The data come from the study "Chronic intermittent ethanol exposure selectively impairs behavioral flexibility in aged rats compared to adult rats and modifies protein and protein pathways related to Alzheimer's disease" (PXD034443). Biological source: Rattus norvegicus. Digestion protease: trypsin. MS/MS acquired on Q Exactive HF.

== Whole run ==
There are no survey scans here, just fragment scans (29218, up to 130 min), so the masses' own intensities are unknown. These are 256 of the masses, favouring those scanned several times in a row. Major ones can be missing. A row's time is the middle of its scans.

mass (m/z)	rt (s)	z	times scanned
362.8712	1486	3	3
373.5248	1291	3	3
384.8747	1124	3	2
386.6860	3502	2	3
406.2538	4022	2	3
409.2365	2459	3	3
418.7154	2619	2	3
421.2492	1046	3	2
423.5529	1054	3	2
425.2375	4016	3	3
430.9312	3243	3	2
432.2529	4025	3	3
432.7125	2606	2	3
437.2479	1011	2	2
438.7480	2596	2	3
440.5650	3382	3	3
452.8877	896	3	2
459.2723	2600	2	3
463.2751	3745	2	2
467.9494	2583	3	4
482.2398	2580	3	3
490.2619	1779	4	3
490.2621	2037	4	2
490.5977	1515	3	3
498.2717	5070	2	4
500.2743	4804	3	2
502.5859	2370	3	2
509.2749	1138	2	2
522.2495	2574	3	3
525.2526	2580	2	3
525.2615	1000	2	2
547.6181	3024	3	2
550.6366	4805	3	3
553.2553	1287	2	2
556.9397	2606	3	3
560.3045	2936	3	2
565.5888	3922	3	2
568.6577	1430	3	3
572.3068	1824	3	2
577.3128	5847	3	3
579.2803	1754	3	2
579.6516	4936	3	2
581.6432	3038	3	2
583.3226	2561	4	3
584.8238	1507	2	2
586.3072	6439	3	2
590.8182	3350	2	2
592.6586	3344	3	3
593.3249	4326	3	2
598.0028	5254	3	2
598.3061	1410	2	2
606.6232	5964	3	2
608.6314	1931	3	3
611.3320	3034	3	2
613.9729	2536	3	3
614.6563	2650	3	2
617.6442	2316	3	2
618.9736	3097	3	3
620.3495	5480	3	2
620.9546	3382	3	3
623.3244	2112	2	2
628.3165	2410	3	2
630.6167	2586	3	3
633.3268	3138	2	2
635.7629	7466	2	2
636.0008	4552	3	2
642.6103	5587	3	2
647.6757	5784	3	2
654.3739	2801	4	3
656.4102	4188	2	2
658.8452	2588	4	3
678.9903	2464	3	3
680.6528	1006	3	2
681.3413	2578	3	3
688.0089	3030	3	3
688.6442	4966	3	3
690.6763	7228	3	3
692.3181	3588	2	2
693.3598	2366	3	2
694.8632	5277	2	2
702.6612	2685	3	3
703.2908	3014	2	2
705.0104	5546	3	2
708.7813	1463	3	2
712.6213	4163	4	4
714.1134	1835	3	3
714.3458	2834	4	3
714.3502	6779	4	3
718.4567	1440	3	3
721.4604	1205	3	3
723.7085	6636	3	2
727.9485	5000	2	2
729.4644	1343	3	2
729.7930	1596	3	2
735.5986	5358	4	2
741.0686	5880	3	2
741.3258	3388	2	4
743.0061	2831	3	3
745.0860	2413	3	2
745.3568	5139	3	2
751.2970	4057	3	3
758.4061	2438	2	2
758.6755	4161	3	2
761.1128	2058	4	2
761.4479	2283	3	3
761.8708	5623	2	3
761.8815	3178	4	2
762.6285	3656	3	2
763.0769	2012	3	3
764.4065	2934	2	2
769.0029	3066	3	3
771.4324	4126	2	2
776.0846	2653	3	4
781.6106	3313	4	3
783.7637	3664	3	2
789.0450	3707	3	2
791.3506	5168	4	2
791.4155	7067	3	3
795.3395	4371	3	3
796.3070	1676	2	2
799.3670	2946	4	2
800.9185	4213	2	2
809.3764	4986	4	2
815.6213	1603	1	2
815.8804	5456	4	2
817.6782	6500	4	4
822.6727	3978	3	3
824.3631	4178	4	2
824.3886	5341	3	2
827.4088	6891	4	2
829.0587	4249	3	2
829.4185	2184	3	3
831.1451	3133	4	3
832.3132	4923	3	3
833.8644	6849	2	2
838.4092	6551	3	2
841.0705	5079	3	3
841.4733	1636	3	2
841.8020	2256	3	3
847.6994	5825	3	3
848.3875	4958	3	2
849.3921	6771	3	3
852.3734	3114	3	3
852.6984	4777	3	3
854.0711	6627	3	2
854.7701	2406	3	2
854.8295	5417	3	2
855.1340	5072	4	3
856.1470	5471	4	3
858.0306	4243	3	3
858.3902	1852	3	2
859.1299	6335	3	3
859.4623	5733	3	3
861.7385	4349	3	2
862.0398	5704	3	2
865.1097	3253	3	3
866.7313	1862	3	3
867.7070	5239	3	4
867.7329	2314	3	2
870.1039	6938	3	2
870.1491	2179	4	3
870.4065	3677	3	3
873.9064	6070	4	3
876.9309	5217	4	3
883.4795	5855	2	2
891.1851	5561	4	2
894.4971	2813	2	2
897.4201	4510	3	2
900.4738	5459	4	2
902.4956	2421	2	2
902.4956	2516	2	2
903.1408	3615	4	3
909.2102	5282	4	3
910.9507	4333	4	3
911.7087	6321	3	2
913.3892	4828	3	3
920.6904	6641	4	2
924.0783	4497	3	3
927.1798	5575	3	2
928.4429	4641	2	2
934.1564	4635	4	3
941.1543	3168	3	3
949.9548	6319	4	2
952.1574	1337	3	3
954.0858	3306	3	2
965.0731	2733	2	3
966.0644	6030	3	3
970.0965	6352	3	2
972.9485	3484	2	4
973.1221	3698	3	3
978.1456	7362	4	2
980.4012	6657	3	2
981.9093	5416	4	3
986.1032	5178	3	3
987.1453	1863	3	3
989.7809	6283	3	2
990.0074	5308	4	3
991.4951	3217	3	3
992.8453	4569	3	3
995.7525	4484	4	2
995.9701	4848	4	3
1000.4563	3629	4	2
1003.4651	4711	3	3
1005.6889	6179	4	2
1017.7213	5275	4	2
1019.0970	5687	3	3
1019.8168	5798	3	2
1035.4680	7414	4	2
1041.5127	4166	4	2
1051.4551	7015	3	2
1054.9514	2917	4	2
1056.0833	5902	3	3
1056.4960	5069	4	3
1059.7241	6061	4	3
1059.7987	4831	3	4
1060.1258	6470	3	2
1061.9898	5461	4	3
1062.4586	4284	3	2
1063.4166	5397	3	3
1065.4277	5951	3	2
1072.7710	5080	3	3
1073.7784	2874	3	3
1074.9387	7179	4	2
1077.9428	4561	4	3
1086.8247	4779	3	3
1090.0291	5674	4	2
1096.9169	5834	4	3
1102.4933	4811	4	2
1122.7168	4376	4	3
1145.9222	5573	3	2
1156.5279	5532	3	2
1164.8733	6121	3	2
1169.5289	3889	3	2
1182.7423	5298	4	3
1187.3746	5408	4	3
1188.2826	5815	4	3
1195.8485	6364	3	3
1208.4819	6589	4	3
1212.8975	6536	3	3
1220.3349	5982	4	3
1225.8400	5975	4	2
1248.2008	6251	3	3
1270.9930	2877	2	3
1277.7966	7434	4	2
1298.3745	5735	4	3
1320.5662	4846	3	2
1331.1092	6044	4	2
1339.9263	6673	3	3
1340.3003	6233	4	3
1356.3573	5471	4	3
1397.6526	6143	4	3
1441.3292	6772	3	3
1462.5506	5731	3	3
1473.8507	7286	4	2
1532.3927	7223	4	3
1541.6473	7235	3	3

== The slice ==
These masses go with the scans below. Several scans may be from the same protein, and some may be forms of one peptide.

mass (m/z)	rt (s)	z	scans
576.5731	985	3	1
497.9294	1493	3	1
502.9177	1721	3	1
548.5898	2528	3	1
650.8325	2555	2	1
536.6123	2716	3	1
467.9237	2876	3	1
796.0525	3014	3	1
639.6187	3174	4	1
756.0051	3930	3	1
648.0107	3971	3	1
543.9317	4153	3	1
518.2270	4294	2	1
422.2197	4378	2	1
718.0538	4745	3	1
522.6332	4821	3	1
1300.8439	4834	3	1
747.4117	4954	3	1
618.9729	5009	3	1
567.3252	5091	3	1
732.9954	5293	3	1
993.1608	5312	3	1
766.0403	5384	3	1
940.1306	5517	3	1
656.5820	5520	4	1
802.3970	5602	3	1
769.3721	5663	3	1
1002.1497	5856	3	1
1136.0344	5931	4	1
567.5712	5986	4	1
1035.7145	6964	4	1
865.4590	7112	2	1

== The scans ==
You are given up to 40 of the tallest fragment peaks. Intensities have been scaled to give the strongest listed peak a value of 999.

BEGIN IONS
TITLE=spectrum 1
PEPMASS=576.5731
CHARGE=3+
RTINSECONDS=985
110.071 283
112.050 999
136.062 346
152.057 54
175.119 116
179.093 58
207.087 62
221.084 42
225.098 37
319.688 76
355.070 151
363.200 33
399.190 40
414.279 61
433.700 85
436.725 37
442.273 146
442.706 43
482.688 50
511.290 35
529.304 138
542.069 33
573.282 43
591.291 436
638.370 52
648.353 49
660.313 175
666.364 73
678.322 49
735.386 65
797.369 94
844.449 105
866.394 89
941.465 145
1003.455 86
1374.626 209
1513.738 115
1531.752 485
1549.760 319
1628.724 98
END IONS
Match: (tmtpro)-HSHS(ph)HS(ph)PMSTR
Assignment confidence: very strong, 99%
Fragment ions:
  591.291 y5
  110.071 immonium H
  660.313 y6-H3PO4
  442.273 b1
  529.304 b2
  175.119 y1
  797.369 y7-H3PO4
  666.364 b3
  735.386 b4-H3PO4
  414.279 a1
  638.370 a3
  482.688 y8-H3PO4++
  648.353 b3-H2O
  573.282 y5-H2O
  399.190 y7-H3PO4++
  436.725 b5-H3PO4++
  511.290 b2-H2O
  363.200 y3

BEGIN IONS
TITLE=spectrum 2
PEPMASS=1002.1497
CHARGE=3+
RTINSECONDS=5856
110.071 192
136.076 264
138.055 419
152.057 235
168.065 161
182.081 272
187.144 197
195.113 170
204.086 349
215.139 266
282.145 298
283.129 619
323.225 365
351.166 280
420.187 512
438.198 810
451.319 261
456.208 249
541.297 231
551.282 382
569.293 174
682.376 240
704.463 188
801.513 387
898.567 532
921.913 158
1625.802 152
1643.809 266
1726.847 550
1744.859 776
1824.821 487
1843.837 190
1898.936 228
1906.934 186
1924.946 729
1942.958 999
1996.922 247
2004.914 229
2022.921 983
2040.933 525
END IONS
Match: (tmtpro)-SNSS(ph)GNLHMSGLTATPTPPSSSIITY
Assignment confidence: very weak, 10%
Alternatives: (tmtpro)-SNS(ph)SGNLHMSGLTATPTPPSSSIITY - very weak, 10%; (tmtpro)-SNSSGNLHMSGLT(ph)ATPTPPSSSIITY - very weak, 10%; (tmtpro)-SNSSGNLHMS(ph)GLTATPTPPSSSIITY - very weak, 10%
These differ only in where the modification sits.
Fragment ions (best match):
  1942.958 b17-H3PO4
  2022.921 b17-H2O
  1744.859 b15-H3PO4
  283.129 y2
  2040.933 b17
  1824.821 b15-H2O
  282.145 int. PPS
  182.081 y1
  1643.809 b14-H3PO4
  136.076 immonium Y
  456.208 int. PPSSS
  110.071 immonium H
  569.293 int. PPSSSI
  921.913 b15++

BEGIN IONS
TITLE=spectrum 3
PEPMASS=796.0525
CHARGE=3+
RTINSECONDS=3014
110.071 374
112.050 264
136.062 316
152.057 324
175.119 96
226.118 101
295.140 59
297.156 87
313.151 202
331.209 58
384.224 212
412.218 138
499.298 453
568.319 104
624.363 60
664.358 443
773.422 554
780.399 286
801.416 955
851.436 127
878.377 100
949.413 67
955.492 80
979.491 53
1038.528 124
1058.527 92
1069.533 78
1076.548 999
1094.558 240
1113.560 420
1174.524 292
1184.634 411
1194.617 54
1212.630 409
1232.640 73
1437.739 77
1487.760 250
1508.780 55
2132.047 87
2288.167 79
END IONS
Match: (tmtpro)-GSGTGHPGTGVPQAPDS(ph)PAGVR
Assignment confidence: very strong, 99%
Fragment ions:
  1076.548 y11-H3PO4
  801.416 b6
  773.422 a6
  499.298 y5
  664.358 b5
  1113.560 b10
  1184.634 a11
  1212.630 b11
  110.071 immonium H
  1174.524 y11
  780.399 y8-H3PO4
  1487.760 y16-H3PO4
  313.151 int. PGTG
  412.218 int. PGTGV
  851.436 y9-H3PO4
  1038.528 b9-H2O
  568.319 y6-H3PO4
  226.118 int. PQ
  878.377 y8
  175.119 y1
  297.156 int. PQA
  955.492 b8
  1437.739 b13
  1232.640 y13-H3PO4
  949.413 y9
  331.209 y3
  1508.780 b14
  1194.617 b11-H2O
  979.491 y10-H3PO4

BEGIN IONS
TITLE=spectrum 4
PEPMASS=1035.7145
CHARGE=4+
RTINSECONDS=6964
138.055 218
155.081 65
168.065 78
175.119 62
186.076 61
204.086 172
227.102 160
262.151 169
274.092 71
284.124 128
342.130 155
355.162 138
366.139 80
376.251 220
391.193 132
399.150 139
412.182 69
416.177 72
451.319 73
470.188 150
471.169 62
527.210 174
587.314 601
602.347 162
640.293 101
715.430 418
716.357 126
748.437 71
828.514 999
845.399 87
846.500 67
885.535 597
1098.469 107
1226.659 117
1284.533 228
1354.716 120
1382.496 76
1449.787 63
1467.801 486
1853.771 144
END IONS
Match: (tmtpro)-APELLGPEDQLVLGPEQPEDEVGES(ph)S(ph)DEEPVESR
Assignment confidence: strong, 90%
Fragment ions:
  828.514 b5
  587.314 y5
  885.535 b6
  1467.801 b11
  715.430 b4
  376.251 b1
  262.151 y2
  602.347 b3
  227.102 int. PE
  342.130 int. PED
  470.188 int. PEDQ
  399.150 int. GPED
  355.162 int. PEQ
  391.193 y3
  284.124 int. GPE
  716.357 y6
  1354.716 b10
  1226.659 b9
  845.399 y7
  412.182 int. GPEQ
  155.081 int. GP
  1449.787 b11-H2O
  471.169 int. PEDE
  175.119 y1

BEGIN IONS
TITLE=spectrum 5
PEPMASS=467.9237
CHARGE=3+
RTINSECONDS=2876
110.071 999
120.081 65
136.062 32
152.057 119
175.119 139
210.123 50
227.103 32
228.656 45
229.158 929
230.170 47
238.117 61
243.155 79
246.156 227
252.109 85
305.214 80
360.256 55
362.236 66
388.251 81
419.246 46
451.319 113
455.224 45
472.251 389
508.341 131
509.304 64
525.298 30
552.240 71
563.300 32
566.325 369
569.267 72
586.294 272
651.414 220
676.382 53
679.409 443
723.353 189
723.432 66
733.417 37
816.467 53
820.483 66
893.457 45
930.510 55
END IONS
Match: (tmtpro)-GFGLHNPEAR
Assignment confidence: very strong, 99%
Fragment ions:
  110.071 immonium H
  679.409 b4
  472.251 y4
  566.325 b3
  586.294 y5
  246.156 y2
  651.414 a4
  723.353 y6
  175.119 y1
  252.109 int. HN
  305.214 tag ion
  569.267 y5-NH3
  362.236 b1
  120.081 immonium F
  509.304 b2
  930.510 b6
  816.467 b5
  893.457 y8
  455.224 y4-NH3
  227.103 int. PE

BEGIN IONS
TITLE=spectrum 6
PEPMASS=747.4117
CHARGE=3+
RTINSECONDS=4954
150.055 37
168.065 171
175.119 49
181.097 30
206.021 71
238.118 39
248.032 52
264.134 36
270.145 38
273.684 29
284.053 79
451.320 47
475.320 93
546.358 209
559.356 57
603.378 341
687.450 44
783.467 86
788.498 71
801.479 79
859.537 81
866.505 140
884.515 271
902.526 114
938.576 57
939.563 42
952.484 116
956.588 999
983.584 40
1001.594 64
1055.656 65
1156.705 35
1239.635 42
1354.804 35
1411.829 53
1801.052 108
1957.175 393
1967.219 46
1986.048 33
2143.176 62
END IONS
Match: no confident match

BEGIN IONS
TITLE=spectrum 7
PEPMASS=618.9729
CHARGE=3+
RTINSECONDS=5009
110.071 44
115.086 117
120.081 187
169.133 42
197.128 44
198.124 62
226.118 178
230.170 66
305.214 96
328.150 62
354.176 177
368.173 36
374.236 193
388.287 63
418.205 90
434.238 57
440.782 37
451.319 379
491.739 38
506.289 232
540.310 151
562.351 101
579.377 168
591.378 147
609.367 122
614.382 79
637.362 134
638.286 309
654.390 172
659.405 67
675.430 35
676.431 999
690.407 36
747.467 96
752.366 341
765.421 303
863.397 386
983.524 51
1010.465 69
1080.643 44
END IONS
Match: (tmtpro)-S(ph)PS(ph)PQFAPQK(tmtpro)
Assignment confidence: very strong, 99%
Fragment ions:
  676.431 y3
  863.397 b5-H3PO4
  451.319 y1
  638.286 b3-H3PO4
  374.236 y4++
  120.081 immonium F
  226.118 int. PQ
  579.377 y2
  562.351 y2-NH3
  305.214 tag ion
  747.467 y4
  1010.465 b6-H3PO4
  659.405 y3-NH3
  198.124 int. PQ-CO

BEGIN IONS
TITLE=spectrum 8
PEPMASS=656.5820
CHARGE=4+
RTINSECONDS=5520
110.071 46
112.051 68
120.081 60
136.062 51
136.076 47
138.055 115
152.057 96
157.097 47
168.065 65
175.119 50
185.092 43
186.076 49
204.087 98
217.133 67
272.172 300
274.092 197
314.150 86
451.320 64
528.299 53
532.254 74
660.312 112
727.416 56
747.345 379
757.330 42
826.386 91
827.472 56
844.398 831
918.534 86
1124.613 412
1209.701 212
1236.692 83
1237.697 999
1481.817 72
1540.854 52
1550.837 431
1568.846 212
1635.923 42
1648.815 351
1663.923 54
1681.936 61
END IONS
Match: (tmtpro)-ELTNRHS(ph)LPFSLPSQMEPR
Assignment confidence: moderate, 65%
Alternatives: (tmtpro)-ELTNRHSLPFS(ph)LPSQMEPR - very weak, 35%
These differ only in where the modification sits.
Fragment ions (best match):
  1237.697 b8-H3PO4
  844.398 y7
  1124.613 b7-H3PO4
  747.345 y6
  1648.815 b11-H2O
  272.172 y2
  1568.846 b11-H3PO4
  660.312 y5
  826.386 y7-H2O
  918.534 b5
  532.254 y4
  1481.817 b10-H3PO4
  1681.936 b12-H3PO4
  120.081 immonium F
  528.299 b6++
  175.119 y1
  157.097 int. PS-CO
  110.071 immonium H
  185.092 int. PS

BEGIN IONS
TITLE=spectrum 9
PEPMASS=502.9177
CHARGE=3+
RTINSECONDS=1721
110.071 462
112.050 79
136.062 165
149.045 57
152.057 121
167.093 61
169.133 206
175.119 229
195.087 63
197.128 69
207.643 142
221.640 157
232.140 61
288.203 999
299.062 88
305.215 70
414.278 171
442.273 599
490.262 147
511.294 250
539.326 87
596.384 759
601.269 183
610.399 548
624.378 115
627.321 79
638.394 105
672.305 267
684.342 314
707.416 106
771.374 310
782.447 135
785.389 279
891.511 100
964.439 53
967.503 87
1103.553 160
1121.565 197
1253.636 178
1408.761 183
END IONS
Match: (tmtpro)-HS(ph)LTGHSDIR
Assignment confidence: very strong, 98%
Fragment ions:
  288.203 y2
  442.273 b1
  110.071 immonium H
  684.342 y6
  785.389 y7
  511.294 b2-H3PO4
  175.119 y1
  1121.565 b8-H3PO4
  601.269 b8-H2O++
  414.278 a1
  221.640 b1++
  490.262 y4
  782.447 b5-H3PO4
  624.378 b3-H3PO4
  967.503 y9-H3PO4
  627.321 y5
  305.215 tag ion
  195.087 int. GH
  167.093 int. GH-CO

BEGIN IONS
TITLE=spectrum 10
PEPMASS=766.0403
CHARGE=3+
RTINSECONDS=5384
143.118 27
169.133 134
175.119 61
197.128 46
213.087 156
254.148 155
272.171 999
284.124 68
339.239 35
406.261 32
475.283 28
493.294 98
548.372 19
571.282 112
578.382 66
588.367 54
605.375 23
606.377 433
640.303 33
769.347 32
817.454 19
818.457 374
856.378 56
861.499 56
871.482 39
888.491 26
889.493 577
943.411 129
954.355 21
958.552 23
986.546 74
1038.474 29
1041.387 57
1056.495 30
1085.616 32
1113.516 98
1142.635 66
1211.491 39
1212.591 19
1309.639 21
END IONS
Match: (tmtpro)-TSLPDAPVGISSES(ph)PSDPR
Assignment confidence: strong, 95%
Fragment ions:
  272.171 y2
  889.493 b6
  606.377 b3
  818.457 b5
  213.087 int. PD
  254.148 int. PVG
  169.133 int. PV-CO
  943.411 y9-H3PO4
  571.282 y5
  493.294 b2
  1113.516 y11-H3PO4
  986.546 b7
  284.124 int. PDA
  578.382 a3
  1142.635 b9
  175.119 y1
  1041.387 y9
  861.499 a6
  856.378 y8-H3PO4
  588.367 b3-H2O
  197.128 int. PV
  1211.491 y11
  871.482 b6-H2O
  640.303 y6-H3PO4
  406.261 b1
  1085.616 b8
  769.347 y7-H3PO4
  1056.495 y10-H3PO4
  475.283 b2-H2O
  958.552 a7
  1309.639 y13-H3PO4
  954.355 y8
  1212.591 y12-H3PO4

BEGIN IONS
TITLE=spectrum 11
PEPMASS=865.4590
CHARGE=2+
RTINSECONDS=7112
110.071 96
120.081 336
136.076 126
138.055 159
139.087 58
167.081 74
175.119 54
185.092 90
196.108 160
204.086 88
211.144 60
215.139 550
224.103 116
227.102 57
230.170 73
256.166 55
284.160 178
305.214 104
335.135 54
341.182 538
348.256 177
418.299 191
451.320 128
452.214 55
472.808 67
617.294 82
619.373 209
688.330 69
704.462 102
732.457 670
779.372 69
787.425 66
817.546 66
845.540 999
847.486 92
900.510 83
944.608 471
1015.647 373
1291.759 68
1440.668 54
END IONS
Match: (tmtpro)-LGGSLIVAFEGS(ph)PV
Assignment confidence: very strong, 99%
Fragment ions:
  845.540 b6
  732.457 b5
  215.139 y2
  341.182 y4-H3PO4
  944.608 b7
  1015.647 b8
  120.081 immonium F
  619.373 b4
  418.299 b1
  284.160 y3-H3PO4
  305.214 tag ion
  704.462 a5
  617.294 y6-H3PO4
  688.330 y7-H3PO4
  1291.759 b10
  817.546 a6

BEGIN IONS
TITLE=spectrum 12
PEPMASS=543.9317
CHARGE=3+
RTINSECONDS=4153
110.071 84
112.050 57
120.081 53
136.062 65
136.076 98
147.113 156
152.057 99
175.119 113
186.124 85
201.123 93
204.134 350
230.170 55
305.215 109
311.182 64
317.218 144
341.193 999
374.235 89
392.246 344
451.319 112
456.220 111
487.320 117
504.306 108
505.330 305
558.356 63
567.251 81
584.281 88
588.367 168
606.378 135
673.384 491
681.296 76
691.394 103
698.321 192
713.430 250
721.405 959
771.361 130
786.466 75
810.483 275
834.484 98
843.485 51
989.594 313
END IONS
Match: (tmtpro)-SLTDLNQDPS(ph)R
Assignment confidence: very strong, 99%
Fragment ions:
  341.193 y3-H3PO4
  721.405 b4
  392.246 b1
  505.330 b2
  698.321 y6-H3PO4
  588.367 b3-H2O
  606.378 b3
  487.320 b2-H2O
  175.119 y1
  456.220 y4-H3PO4
  305.215 tag ion
  834.484 b5
  584.281 y5-H3PO4

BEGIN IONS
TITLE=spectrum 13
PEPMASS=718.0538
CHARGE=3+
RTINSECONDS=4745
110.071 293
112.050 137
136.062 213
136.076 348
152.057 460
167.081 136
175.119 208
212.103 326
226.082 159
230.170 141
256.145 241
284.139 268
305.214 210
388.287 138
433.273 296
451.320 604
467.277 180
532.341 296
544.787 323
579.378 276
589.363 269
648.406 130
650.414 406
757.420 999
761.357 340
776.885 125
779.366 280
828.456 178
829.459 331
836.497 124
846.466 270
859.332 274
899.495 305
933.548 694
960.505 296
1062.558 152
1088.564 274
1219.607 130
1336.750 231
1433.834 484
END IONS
Match: (tmtpro)-QVGQENQMPWAQK(tmtpro)
Assignment confidence: very strong, 99%
Fragment ions:
  933.548 y5
  451.320 y1
  650.414 y3
  433.273 b1
  960.505 b6
  532.341 b2
  579.378 y2
  1088.564 b7
  846.466 b5
  589.363 b3
  305.214 tag ion
  467.277 y5++
  828.456 b5-H2O
  1219.607 b8
  836.497 y4

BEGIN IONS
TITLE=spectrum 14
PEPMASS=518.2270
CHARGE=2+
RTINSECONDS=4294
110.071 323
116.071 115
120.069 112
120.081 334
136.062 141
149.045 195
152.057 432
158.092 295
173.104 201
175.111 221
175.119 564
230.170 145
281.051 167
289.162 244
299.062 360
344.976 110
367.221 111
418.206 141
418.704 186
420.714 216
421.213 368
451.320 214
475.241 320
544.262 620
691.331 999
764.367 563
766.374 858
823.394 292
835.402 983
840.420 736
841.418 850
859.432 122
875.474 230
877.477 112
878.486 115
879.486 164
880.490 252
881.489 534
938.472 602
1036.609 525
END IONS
Match: no peptide assigned

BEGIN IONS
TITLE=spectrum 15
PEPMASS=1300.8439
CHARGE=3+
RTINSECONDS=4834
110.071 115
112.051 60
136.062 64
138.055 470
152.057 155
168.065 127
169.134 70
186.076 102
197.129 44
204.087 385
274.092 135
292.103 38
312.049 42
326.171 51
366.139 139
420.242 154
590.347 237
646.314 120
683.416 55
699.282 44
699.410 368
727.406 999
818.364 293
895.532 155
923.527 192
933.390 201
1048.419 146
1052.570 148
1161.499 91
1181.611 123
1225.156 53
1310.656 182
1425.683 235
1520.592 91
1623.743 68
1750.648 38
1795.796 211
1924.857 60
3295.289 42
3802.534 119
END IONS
Match: (tmtpro)-DLGHPVEEEDES(ph)GDQEDDDDELDDGDRDQDI
Assignment confidence: very strong, 99%
Fragment ions:
  727.406 b4
  699.410 a4
  818.364 y7
  590.347 b3
  1425.683 b10
  1795.796 b14-H3PO4
  933.390 y8
  923.527 b6
  1310.656 b9
  895.532 a6
  420.242 b1
  1052.570 b7
  1048.419 y9
  1181.611 b8
  646.314 y5
  110.071 immonium H
  1161.499 y10
  1520.592 y13
  169.134 int. PV-CO
  1623.743 b12-H3PO4
  326.171 int. PVE
  197.129 int. PV
  699.282 int. PVEEED
  1750.648 y15

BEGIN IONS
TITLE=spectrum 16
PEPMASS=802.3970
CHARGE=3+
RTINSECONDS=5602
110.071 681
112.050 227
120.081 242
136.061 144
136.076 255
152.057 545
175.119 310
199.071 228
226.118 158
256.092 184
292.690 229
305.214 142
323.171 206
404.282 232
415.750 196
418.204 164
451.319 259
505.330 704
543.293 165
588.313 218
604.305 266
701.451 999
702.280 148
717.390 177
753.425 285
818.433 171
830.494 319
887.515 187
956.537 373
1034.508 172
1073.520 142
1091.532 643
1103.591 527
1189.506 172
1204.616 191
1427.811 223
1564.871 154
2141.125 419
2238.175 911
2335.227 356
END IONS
Match: (tmtpro)-VTPVEGSEIGSETLSVS(ph)SSR
Assignment confidence: weak, 40%
Alternatives: (tmtpro)-VTPVEGSEIGSETLSVSSS(ph)R - very weak, 35%; (tmtpro)-VTPVEGSEIGSETLSVSS(ph)SR - very weak, 25%
These differ only in where the modification sits.
Fragment ions (best match):
  701.451 b4
  505.330 b2
  1091.532 y11-H3PO4
  1103.591 b8
  956.537 b7-H2O
  830.494 b5
  175.119 y1
  604.305 y6-H3PO4
  404.282 b1
  1204.616 y12-H3PO4
  887.515 b6
  717.390 y7-H3PO4
  1189.506 y11
  1034.508 y10-H3PO4
  818.433 y8-H3PO4
  418.204 y4-H3PO4
  702.280 y6
  305.214 tag ion

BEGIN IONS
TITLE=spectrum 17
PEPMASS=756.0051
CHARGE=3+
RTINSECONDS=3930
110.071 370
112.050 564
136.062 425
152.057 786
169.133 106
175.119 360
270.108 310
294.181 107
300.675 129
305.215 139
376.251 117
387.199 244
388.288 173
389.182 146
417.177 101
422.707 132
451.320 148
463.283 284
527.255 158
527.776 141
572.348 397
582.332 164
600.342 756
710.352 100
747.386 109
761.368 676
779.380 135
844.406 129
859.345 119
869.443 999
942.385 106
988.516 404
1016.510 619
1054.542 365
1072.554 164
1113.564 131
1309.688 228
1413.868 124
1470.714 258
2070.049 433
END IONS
Match: (tmtpro)-ASHPGDFPLT(ph)PHAS(ph)PDR
Assignment confidence: very strong, 99%
Fragment ions:
  869.443 b6
  600.342 b3
  761.368 y7-H3PO4
  1016.510 b7
  988.516 a7
  572.348 a3
  110.071 immonium H
  175.119 y1
  270.108 int. PGD
  463.283 b2
  387.199 y3
  1309.688 b10-H3PO4
  582.332 b3-H2O
  527.255 y5-H3PO4
  305.215 tag ion
  1113.564 b8
  300.675 b3++
  859.345 y7
  376.251 b1
  942.385 y8-H3PO4
  417.177 int. PGDF

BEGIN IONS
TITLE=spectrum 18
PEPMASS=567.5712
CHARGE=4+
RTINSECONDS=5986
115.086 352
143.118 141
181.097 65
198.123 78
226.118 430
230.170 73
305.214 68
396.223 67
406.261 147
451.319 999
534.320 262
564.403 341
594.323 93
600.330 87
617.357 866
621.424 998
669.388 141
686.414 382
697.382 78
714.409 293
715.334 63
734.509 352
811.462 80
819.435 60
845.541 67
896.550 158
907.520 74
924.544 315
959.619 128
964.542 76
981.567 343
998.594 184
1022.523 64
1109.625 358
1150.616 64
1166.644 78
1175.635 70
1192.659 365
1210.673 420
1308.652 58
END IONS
Match: (tmtpro)-TQT(ph)PPLGQTPQLGLK(tmtpro)
Assignment confidence: very strong, 99%
Fragment ions:
  451.319 y1
  621.424 y3
  617.357 b3-H3PO4
  226.118 int. PQ
  1210.673 b9-H3PO4
  1109.625 b8-H3PO4
  734.509 y4
  981.567 b7-H3PO4
  564.403 y2
  924.544 b6-H3PO4
  714.409 b4-H3PO4
  534.320 b2
  406.261 b1
  959.619 y6
  594.323 int. PPLGQT
  811.462 b5-H3PO4
  198.123 int. PQ-CO
  305.214 tag ion
  845.541 y5-NH3
  396.223 int. PLGQ
  1022.523 b6
  715.334 b3
  1308.652 b9

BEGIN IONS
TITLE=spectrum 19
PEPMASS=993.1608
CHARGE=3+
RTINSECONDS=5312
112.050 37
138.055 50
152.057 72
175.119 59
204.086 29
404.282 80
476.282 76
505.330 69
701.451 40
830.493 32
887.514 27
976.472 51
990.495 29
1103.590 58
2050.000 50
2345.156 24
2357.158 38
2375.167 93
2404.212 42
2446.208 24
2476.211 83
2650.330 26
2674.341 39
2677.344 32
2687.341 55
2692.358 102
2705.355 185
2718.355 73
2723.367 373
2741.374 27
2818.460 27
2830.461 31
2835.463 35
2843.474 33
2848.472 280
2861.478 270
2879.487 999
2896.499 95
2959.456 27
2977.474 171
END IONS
Match: (tmtpro)-VTPVEGSEIGSETLSVSSS(ph)RDSTLR
Assignment confidence: very weak, 25%
Alternatives: (tmtpro)-VTPVEGSEIGSETLSVSS(ph)SRDSTLR - very weak, 25%; (tmtpro)-VTPVEGSEIGSETLSVS(ph)SSRDSTLR - very weak, 20%; (tmtpro)-VTPVEGSEIGSETLS(ph)VSSSRDSTLR - very weak, 5%
These differ only in where the modification sits.
Fragment ions (best match):
  2705.355 b24-H3PO4
  2977.474 precursor
  2375.167 y23-H3PO4
  2476.211 y24-H3PO4
  404.282 b1
  476.282 y4
  505.330 b2
  175.119 y1
  1103.590 b8
  2050.000 y20-H3PO4
  2404.212 b21-H3PO4
  701.451 b4
  830.493 b5
  990.495 y9-H3PO4
  887.514 b6

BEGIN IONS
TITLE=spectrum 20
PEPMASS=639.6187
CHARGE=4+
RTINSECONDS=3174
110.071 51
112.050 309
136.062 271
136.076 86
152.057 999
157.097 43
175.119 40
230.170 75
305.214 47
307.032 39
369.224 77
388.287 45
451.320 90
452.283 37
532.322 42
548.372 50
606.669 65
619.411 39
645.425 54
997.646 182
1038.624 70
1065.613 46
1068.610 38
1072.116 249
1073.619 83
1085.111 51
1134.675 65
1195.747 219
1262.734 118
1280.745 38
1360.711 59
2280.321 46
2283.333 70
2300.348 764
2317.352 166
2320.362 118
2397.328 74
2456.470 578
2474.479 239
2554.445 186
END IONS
Match: (tmtpro)-K(tmtpro)GS(ph)EAAQPTPVK(tmtpro)PPR
Assignment confidence: strong, 90%
Fragment ions:
  1195.747 y8
  997.646 y6
  1262.734 b7-H3PO4
  369.224 y3
  1134.675 b6-H3PO4
  1360.711 b7
  1085.111 b12-H2O++
  305.214 tag ion
  175.119 y1

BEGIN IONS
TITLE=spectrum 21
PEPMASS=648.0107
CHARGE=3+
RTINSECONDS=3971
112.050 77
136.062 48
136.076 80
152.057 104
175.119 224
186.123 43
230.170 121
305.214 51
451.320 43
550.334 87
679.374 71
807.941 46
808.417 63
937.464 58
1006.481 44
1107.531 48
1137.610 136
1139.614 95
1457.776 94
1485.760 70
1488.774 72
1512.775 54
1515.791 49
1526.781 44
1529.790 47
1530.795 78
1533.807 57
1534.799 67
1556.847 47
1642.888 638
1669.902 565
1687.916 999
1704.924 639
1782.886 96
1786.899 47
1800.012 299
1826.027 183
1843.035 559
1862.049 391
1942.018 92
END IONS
Match: (tmtpro)-K(tmtpro)TS(ph)EEEYVIR
Assignment confidence: strong, 90%
Alternatives: (tmtpro)-K(tmtpro)T(ph)SEEEYVIR - very weak, 5%
These differ only in where the modification sits.
Fragment ions (best match):
  175.119 y1
  1457.776 b7-H3PO4
  1942.018 precursor
  550.334 y4
  136.076 immonium Y
  679.374 y5
  808.417 y6
  937.464 y7
  305.214 tag ion
  1107.531 y9-H3PO4
  1556.847 b8-H3PO4
  1006.481 y8-H3PO4

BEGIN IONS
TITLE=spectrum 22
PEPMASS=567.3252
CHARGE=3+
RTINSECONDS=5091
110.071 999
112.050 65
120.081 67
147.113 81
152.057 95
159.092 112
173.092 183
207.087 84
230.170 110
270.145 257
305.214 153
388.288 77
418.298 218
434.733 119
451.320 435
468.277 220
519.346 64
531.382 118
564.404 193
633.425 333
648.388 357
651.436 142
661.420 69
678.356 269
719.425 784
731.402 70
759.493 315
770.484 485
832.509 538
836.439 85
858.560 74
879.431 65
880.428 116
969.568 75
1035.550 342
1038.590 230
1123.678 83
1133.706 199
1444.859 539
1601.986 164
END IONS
Match: (tmtpro)-ITEALHS(ph)IK(tmtpro)
Assignment confidence: very strong, 99%
Fragment ions:
  110.071 immonium H
  719.425 b4
  832.509 b5
  770.484 y4-H3PO4
  451.320 y1
  648.388 b3
  1035.550 y6-NH3
  633.425 y3-H3PO4
  1038.590 b7-H3PO4
  418.298 b1
  564.404 y2
  305.214 tag ion
  434.733 y4++
  969.568 b6
  731.402 y3
  519.346 b2

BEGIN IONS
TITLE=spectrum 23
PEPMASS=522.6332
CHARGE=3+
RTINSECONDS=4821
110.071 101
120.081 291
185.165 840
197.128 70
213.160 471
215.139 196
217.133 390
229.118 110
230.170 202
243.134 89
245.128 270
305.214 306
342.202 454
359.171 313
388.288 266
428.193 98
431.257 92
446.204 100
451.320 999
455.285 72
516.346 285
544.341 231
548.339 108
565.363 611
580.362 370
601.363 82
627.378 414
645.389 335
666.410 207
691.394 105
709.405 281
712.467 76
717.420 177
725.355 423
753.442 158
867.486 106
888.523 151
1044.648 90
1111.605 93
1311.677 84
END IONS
Match: IVEIPFNSTNK(tmtpro)
Assignment confidence: very strong, 99%
Fragment ions:
  451.320 y1
  185.165 a2
  565.363 y2
  213.160 b2
  342.202 b3
  217.133 int. PF-CO
  359.171 int. PFN
  305.214 tag ion
  120.081 immonium F
  245.128 int. PF
  666.410 y3
  215.139 int. EI-CO
  753.442 y4
  229.118 int. VE
  548.339 y2-NH3
  867.486 y5
  446.204 int. PFNS
  1111.605 y7
  243.134 int. EI
  455.285 b4

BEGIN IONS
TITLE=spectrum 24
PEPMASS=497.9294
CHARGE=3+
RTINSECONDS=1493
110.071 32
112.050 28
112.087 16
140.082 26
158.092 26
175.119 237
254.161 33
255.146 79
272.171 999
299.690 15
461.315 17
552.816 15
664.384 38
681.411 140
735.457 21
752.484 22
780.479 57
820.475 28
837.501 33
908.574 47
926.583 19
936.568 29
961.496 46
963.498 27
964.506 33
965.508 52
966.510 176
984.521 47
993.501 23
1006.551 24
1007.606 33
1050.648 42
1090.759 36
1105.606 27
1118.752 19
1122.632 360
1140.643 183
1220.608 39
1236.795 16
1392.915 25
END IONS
Match: (tmtpro)-RHT(ph)VGVADPR
Assignment confidence: very strong, 99%
Fragment ions:
  272.171 y2
  1122.632 b8-H3PO4
  175.119 y1
  681.411 b3-H3PO4
  255.146 y2-NH3
  780.479 b4-H3PO4
  1220.608 b8
  837.501 b5-H3PO4
  1007.606 b7-H3PO4
  254.161 y2-H2O
  110.071 immonium H
  936.568 b6-H3PO4
  158.092 y1-NH3
  461.315 b1
  112.087 immonium R-NH3
  299.690 b2++

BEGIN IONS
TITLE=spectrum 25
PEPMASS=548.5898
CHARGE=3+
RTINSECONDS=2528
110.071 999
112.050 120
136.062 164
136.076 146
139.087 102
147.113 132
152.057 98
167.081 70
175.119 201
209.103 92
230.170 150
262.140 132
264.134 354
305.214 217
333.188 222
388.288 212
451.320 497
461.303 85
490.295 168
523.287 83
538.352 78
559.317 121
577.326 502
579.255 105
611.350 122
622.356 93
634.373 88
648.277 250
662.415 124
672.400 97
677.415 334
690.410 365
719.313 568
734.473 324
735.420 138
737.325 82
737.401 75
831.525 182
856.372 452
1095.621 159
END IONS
Match: (tmtpro)-NASIHAS(ph)MDSAR
Assignment confidence: very strong, 99%
Fragment ions:
  110.071 immonium H
  719.313 y7-H3PO4
  577.326 b3
  856.372 y8-H3PO4
  690.410 b4
  648.277 y6-H3PO4
  333.188 y3
  305.214 tag ion
  175.119 y1
  490.295 b2
  662.415 a4
  559.317 b3-H2O
  579.255 y5
  672.400 b4-H2O
  209.103 int. HA

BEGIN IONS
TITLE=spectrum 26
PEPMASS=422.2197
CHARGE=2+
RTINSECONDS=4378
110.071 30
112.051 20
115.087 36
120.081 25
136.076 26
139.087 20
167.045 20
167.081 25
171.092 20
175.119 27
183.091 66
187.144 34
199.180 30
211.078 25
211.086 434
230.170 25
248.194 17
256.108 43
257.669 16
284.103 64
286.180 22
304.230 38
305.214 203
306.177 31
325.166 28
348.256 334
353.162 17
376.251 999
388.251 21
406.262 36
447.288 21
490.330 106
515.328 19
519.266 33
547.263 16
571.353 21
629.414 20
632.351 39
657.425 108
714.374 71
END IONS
Match: no reliable match

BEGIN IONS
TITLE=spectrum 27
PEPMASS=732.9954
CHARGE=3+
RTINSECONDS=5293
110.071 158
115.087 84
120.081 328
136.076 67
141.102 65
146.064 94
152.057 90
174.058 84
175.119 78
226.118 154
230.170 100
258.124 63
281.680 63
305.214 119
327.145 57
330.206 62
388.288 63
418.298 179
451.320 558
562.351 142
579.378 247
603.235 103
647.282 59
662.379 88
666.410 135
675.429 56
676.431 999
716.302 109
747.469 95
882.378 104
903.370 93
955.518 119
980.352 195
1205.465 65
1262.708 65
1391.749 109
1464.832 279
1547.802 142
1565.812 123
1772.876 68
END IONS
Compared with scan 7, the neutral mass is about 342.07 Da heavier. Recurring here: that scan's y1, y2, y3 and y4.
Match: (ac)-METSRS(ph)PS(ph)PQFAPQK(tmtpro)
Assignment confidence: strong, 95%
Fragment ions:
  676.431 y3
  451.320 y1
  120.081 immonium F
  579.378 y2
  980.352 b8-H3PO4
  226.118 int. PQ
  562.351 y2-NH3
  305.214 tag ion
  716.302 b6-H3PO4
  603.235 b10-H3PO4++
  747.469 y4
  146.064 a1
  174.058 b1
  1205.465 b10-H3PO4
  281.680 y2-NH3++
  330.206 y3-NH3++
  647.282 b5

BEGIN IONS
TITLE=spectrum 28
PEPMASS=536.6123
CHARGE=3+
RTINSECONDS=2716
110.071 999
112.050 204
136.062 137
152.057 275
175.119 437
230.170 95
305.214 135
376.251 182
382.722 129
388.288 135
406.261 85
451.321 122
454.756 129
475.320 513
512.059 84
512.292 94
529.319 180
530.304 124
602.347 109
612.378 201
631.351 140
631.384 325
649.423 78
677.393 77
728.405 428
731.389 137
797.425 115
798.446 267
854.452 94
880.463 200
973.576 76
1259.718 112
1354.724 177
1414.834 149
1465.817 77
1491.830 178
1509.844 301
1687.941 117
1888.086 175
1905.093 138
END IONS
Match: (tmtpro)-AVHTS(ph)PTGGLGAR
Assignment confidence: strong, 95%
Fragment ions:
  110.071 immonium H
  475.320 b2
  175.119 y1
  728.405 y8
  612.378 b3
  376.251 b1
  631.351 y7
  305.214 tag ion
  530.304 y6
  797.425 y9-H3PO4

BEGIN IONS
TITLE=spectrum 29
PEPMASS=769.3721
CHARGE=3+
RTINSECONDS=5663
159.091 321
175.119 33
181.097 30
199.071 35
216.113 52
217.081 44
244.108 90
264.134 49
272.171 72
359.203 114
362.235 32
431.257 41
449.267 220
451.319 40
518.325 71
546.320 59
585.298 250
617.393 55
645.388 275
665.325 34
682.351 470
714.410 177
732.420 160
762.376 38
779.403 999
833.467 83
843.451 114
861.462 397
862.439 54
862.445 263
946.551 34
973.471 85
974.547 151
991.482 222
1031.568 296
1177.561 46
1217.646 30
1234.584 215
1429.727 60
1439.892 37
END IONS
Match: (tmtpro)-GSPVSEIGWET(ph)PPPESPR
Assignment confidence: very strong, 99%
Fragment ions:
  779.403 y7
  682.351 y6
  861.462 b6
  159.091 immonium W
  1031.568 b8
  645.388 b4
  585.298 y5
  991.482 y9-H3PO4
  449.267 b2
  1234.584 y11-H3PO4
  714.410 b5-H2O
  732.420 b5
  974.547 b7
  359.203 y3
  843.451 b6-H2O
  244.108 int. GW
  833.467 a6
  272.171 y2
  518.325 a3
  1429.727 b11-H3PO4
  546.320 b3
  617.393 a4
  862.439 y8-H3PO4
  216.113 int. GW-CO
  1177.561 y10-H3PO4
  217.081 int. SE
  431.257 b2-H2O
  762.376 y7-NH3
  199.071 int. SE-H2O
  665.325 y6-NH3
  946.551 a7
  175.119 y1
  362.235 b1
  1217.646 b9

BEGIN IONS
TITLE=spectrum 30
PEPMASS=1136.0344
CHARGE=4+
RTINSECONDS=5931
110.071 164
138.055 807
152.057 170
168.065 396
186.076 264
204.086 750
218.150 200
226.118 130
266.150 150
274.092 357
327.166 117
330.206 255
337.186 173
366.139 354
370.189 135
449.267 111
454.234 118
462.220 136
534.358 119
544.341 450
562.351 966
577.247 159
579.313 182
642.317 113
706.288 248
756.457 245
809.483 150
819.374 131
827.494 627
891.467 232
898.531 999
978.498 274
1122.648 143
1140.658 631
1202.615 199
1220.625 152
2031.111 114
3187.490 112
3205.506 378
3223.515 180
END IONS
Match: not identified

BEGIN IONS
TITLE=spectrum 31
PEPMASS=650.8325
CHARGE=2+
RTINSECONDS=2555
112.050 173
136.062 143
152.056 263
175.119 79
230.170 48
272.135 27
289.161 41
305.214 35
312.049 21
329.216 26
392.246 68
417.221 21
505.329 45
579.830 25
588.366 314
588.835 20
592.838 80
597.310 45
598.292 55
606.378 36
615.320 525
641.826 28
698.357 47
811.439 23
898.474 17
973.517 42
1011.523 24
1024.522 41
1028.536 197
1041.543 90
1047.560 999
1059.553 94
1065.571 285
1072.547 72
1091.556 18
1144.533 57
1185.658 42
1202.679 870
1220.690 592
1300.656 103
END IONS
Match: (tmtpro)-SLT(ph)PTQNR
Assignment confidence: very strong, 99%
Fragment ions:
  615.320 y5
  588.366 b3-H3PO4
  1300.656 precursor
  175.119 y1
  392.246 b1
  598.292 y5-NH3
  698.357 y6-H3PO4
  597.310 y5-H2O
  505.329 b2
  289.161 y2
  305.214 tag ion
  641.826 precursor-H2O++
  272.135 y2-NH3
  811.439 y7-H3PO4
  417.221 y3

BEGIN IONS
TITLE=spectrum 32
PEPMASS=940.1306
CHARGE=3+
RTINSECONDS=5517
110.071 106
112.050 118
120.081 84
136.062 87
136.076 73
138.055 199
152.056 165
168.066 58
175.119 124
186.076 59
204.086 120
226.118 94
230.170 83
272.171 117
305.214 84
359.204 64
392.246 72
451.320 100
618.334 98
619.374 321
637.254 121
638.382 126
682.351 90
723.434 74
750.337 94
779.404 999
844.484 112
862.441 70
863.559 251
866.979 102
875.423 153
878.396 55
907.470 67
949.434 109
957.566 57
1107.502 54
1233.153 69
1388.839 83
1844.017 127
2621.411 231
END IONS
Compared with scan 29, this peptide measures about 512.28 Da heavier. Shared peaks include that scan's y1, y2, y3, y6 and y7.
Match: (tmtpro)-K(tmtpro)GS(ph)PVSEIGWET(ph)PPPESPR
Assignment confidence: strong, 85%
Alternatives: (tmtpro)-K(tmtpro)GSPVS(ph)EIGWET(ph)PPPESPR - very weak, 15%
These differ only in where the modification sits.
Fragment ions (best match):
  779.404 y7
  863.559 b3-H3PO4
  638.382 b7-H3PO4++
  175.119 y1
  272.171 y2
  682.351 y6
  305.214 tag ion
  1388.839 b8-H3PO4
  723.434 b9-H3PO4++
  862.441 y8-H3PO4
  907.470 precursor-H3PO4+++
  359.204 y3

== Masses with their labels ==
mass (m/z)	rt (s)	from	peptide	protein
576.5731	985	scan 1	(tmtpro)-HSHS(ph)HS(ph)PMSTR	Tra2b
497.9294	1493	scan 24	(tmtpro)-RHT(ph)VGVADPR	Sik3
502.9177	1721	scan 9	(tmtpro)-HS(ph)LTGHSDIR	Sik3
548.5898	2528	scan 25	(tmtpro)-NASIHAS(ph)MDSAR	Plppr4
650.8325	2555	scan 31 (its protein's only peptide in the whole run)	(tmtpro)-SLT(ph)PTQNR	Tnfrsf21 (rests on one peptide)
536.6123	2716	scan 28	(tmtpro)-AVHTS(ph)PTGGLGAR	Plppr4
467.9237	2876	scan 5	(tmtpro)-GFGLHNPEAR	Dpp10
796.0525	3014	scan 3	(tmtpro)-GSGTGHPGTGVPQAPDS(ph)PAGVR	Sntb1
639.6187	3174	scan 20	(tmtpro)-K(tmtpro)GS(ph)EAAQPTPVK(tmtpro)PPR	Cavin3
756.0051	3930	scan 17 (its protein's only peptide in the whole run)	(tmtpro)-ASHPGDFPLT(ph)PHAS(ph)PDR	Sema6b (rests on one peptide)
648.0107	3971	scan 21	(tmtpro)-K(tmtpro)TS(ph)EEEYVIR (site uncertain)	Arhgef6
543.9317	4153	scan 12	(tmtpro)-SLTDLNQDPS(ph)R	Plppr4
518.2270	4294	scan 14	no label	-
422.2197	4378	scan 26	no label	-
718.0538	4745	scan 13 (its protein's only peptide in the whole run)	(tmtpro)-QVGQENQMPWAQK(tmtpro)	Gstz1 (rests on one peptide)
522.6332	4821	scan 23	IVEIPFNSTNK(tmtpro)	Atp1a1
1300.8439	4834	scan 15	(tmtpro)-DLGHPVEEEDES(ph)GDQEDDDDELDDGDRDQDI	Uso1
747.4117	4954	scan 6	no label	-
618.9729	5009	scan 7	(tmtpro)-S(ph)PS(ph)PQFAPQK(tmtpro)	Shroom2
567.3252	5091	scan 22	(tmtpro)-ITEALHS(ph)IK(tmtpro)	Ca2
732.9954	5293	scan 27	(ac)-METSRS(ph)PS(ph)PQFAPQK(tmtpro)	Shroom2
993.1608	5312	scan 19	(tmtpro)-VTPVEGSEIGSETLSVSSS(ph)RDSTLR (only a guess)	Plppr4, if the peptide is right
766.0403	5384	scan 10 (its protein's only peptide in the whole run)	(tmtpro)-TSLPDAPVGISSES(ph)PSDPR	Palm3 (rests on one peptide)
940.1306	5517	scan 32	(tmtpro)-K(tmtpro)GS(ph)PVSEIGWET(ph)PPPESPR (site uncertain)	Sntb1
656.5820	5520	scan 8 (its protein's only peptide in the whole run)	(tmtpro)-ELTNRHS(ph)LPFSLPSQMEPR (site uncertain)	Cbl (rests on one peptide)
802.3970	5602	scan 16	(tmtpro)-VTPVEGSEIGSETLSVS(ph)SSR (site uncertain)	Plppr4
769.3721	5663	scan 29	(tmtpro)-GSPVSEIGWET(ph)PPPESPR	Sntb1
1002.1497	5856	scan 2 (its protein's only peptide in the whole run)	(tmtpro)-SNSS(ph)GNLHMSGLTATPTPPSSSIITY (only a guess)	Tlk1, if the peptide is right (rests on one peptide)
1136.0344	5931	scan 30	no label	-
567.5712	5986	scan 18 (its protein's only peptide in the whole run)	(tmtpro)-TQT(ph)PPLGQTPQLGLK(tmtpro)	Eif4g2 (rests on one peptide)
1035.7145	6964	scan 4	(tmtpro)-APELLGPEDQLVLGPEQPEDEVGES(ph)S(ph)DEEPVESR	Cavin3
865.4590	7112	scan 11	(tmtpro)-LGGSLIVAFEGS(ph)PV	Dstn

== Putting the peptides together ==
- Scans 3, 29 and 32: 3 peptides of Beta-1-syntrophin (Sntb1, A6HRH8). These scans cover residues 72-93 and 204-222 of its 539 residues.
- Scans 4 and 20: 2 peptides of Caveolae-associated protein 3 (Cavin3, Q9Z1H9). These scans cover residues 141-174 and 197-211 of its 263 residues.
- Scans 7 and 27: 2 peptides of Protein Shroom2 (Shroom2, Q7TP36). These scans cover residues 913-927 of its 1423 residues.
- Scans 9 and 24: 2 peptides of Serine/threonine-protein kinase SIK3 (Sik3, M0RD40). These scans cover residues 467-476 and 1024-1033 of its 1369 residues.
- Scans 12, 16, 25 and 28: 4 peptides of Phospholipid phosphatase-related protein type 4 (Plppr4, Q7TMB7). These scans cover residues 33-45, 347-357, 433-444 and 708-727 of its 766 residues. Scan 19 may belong here too.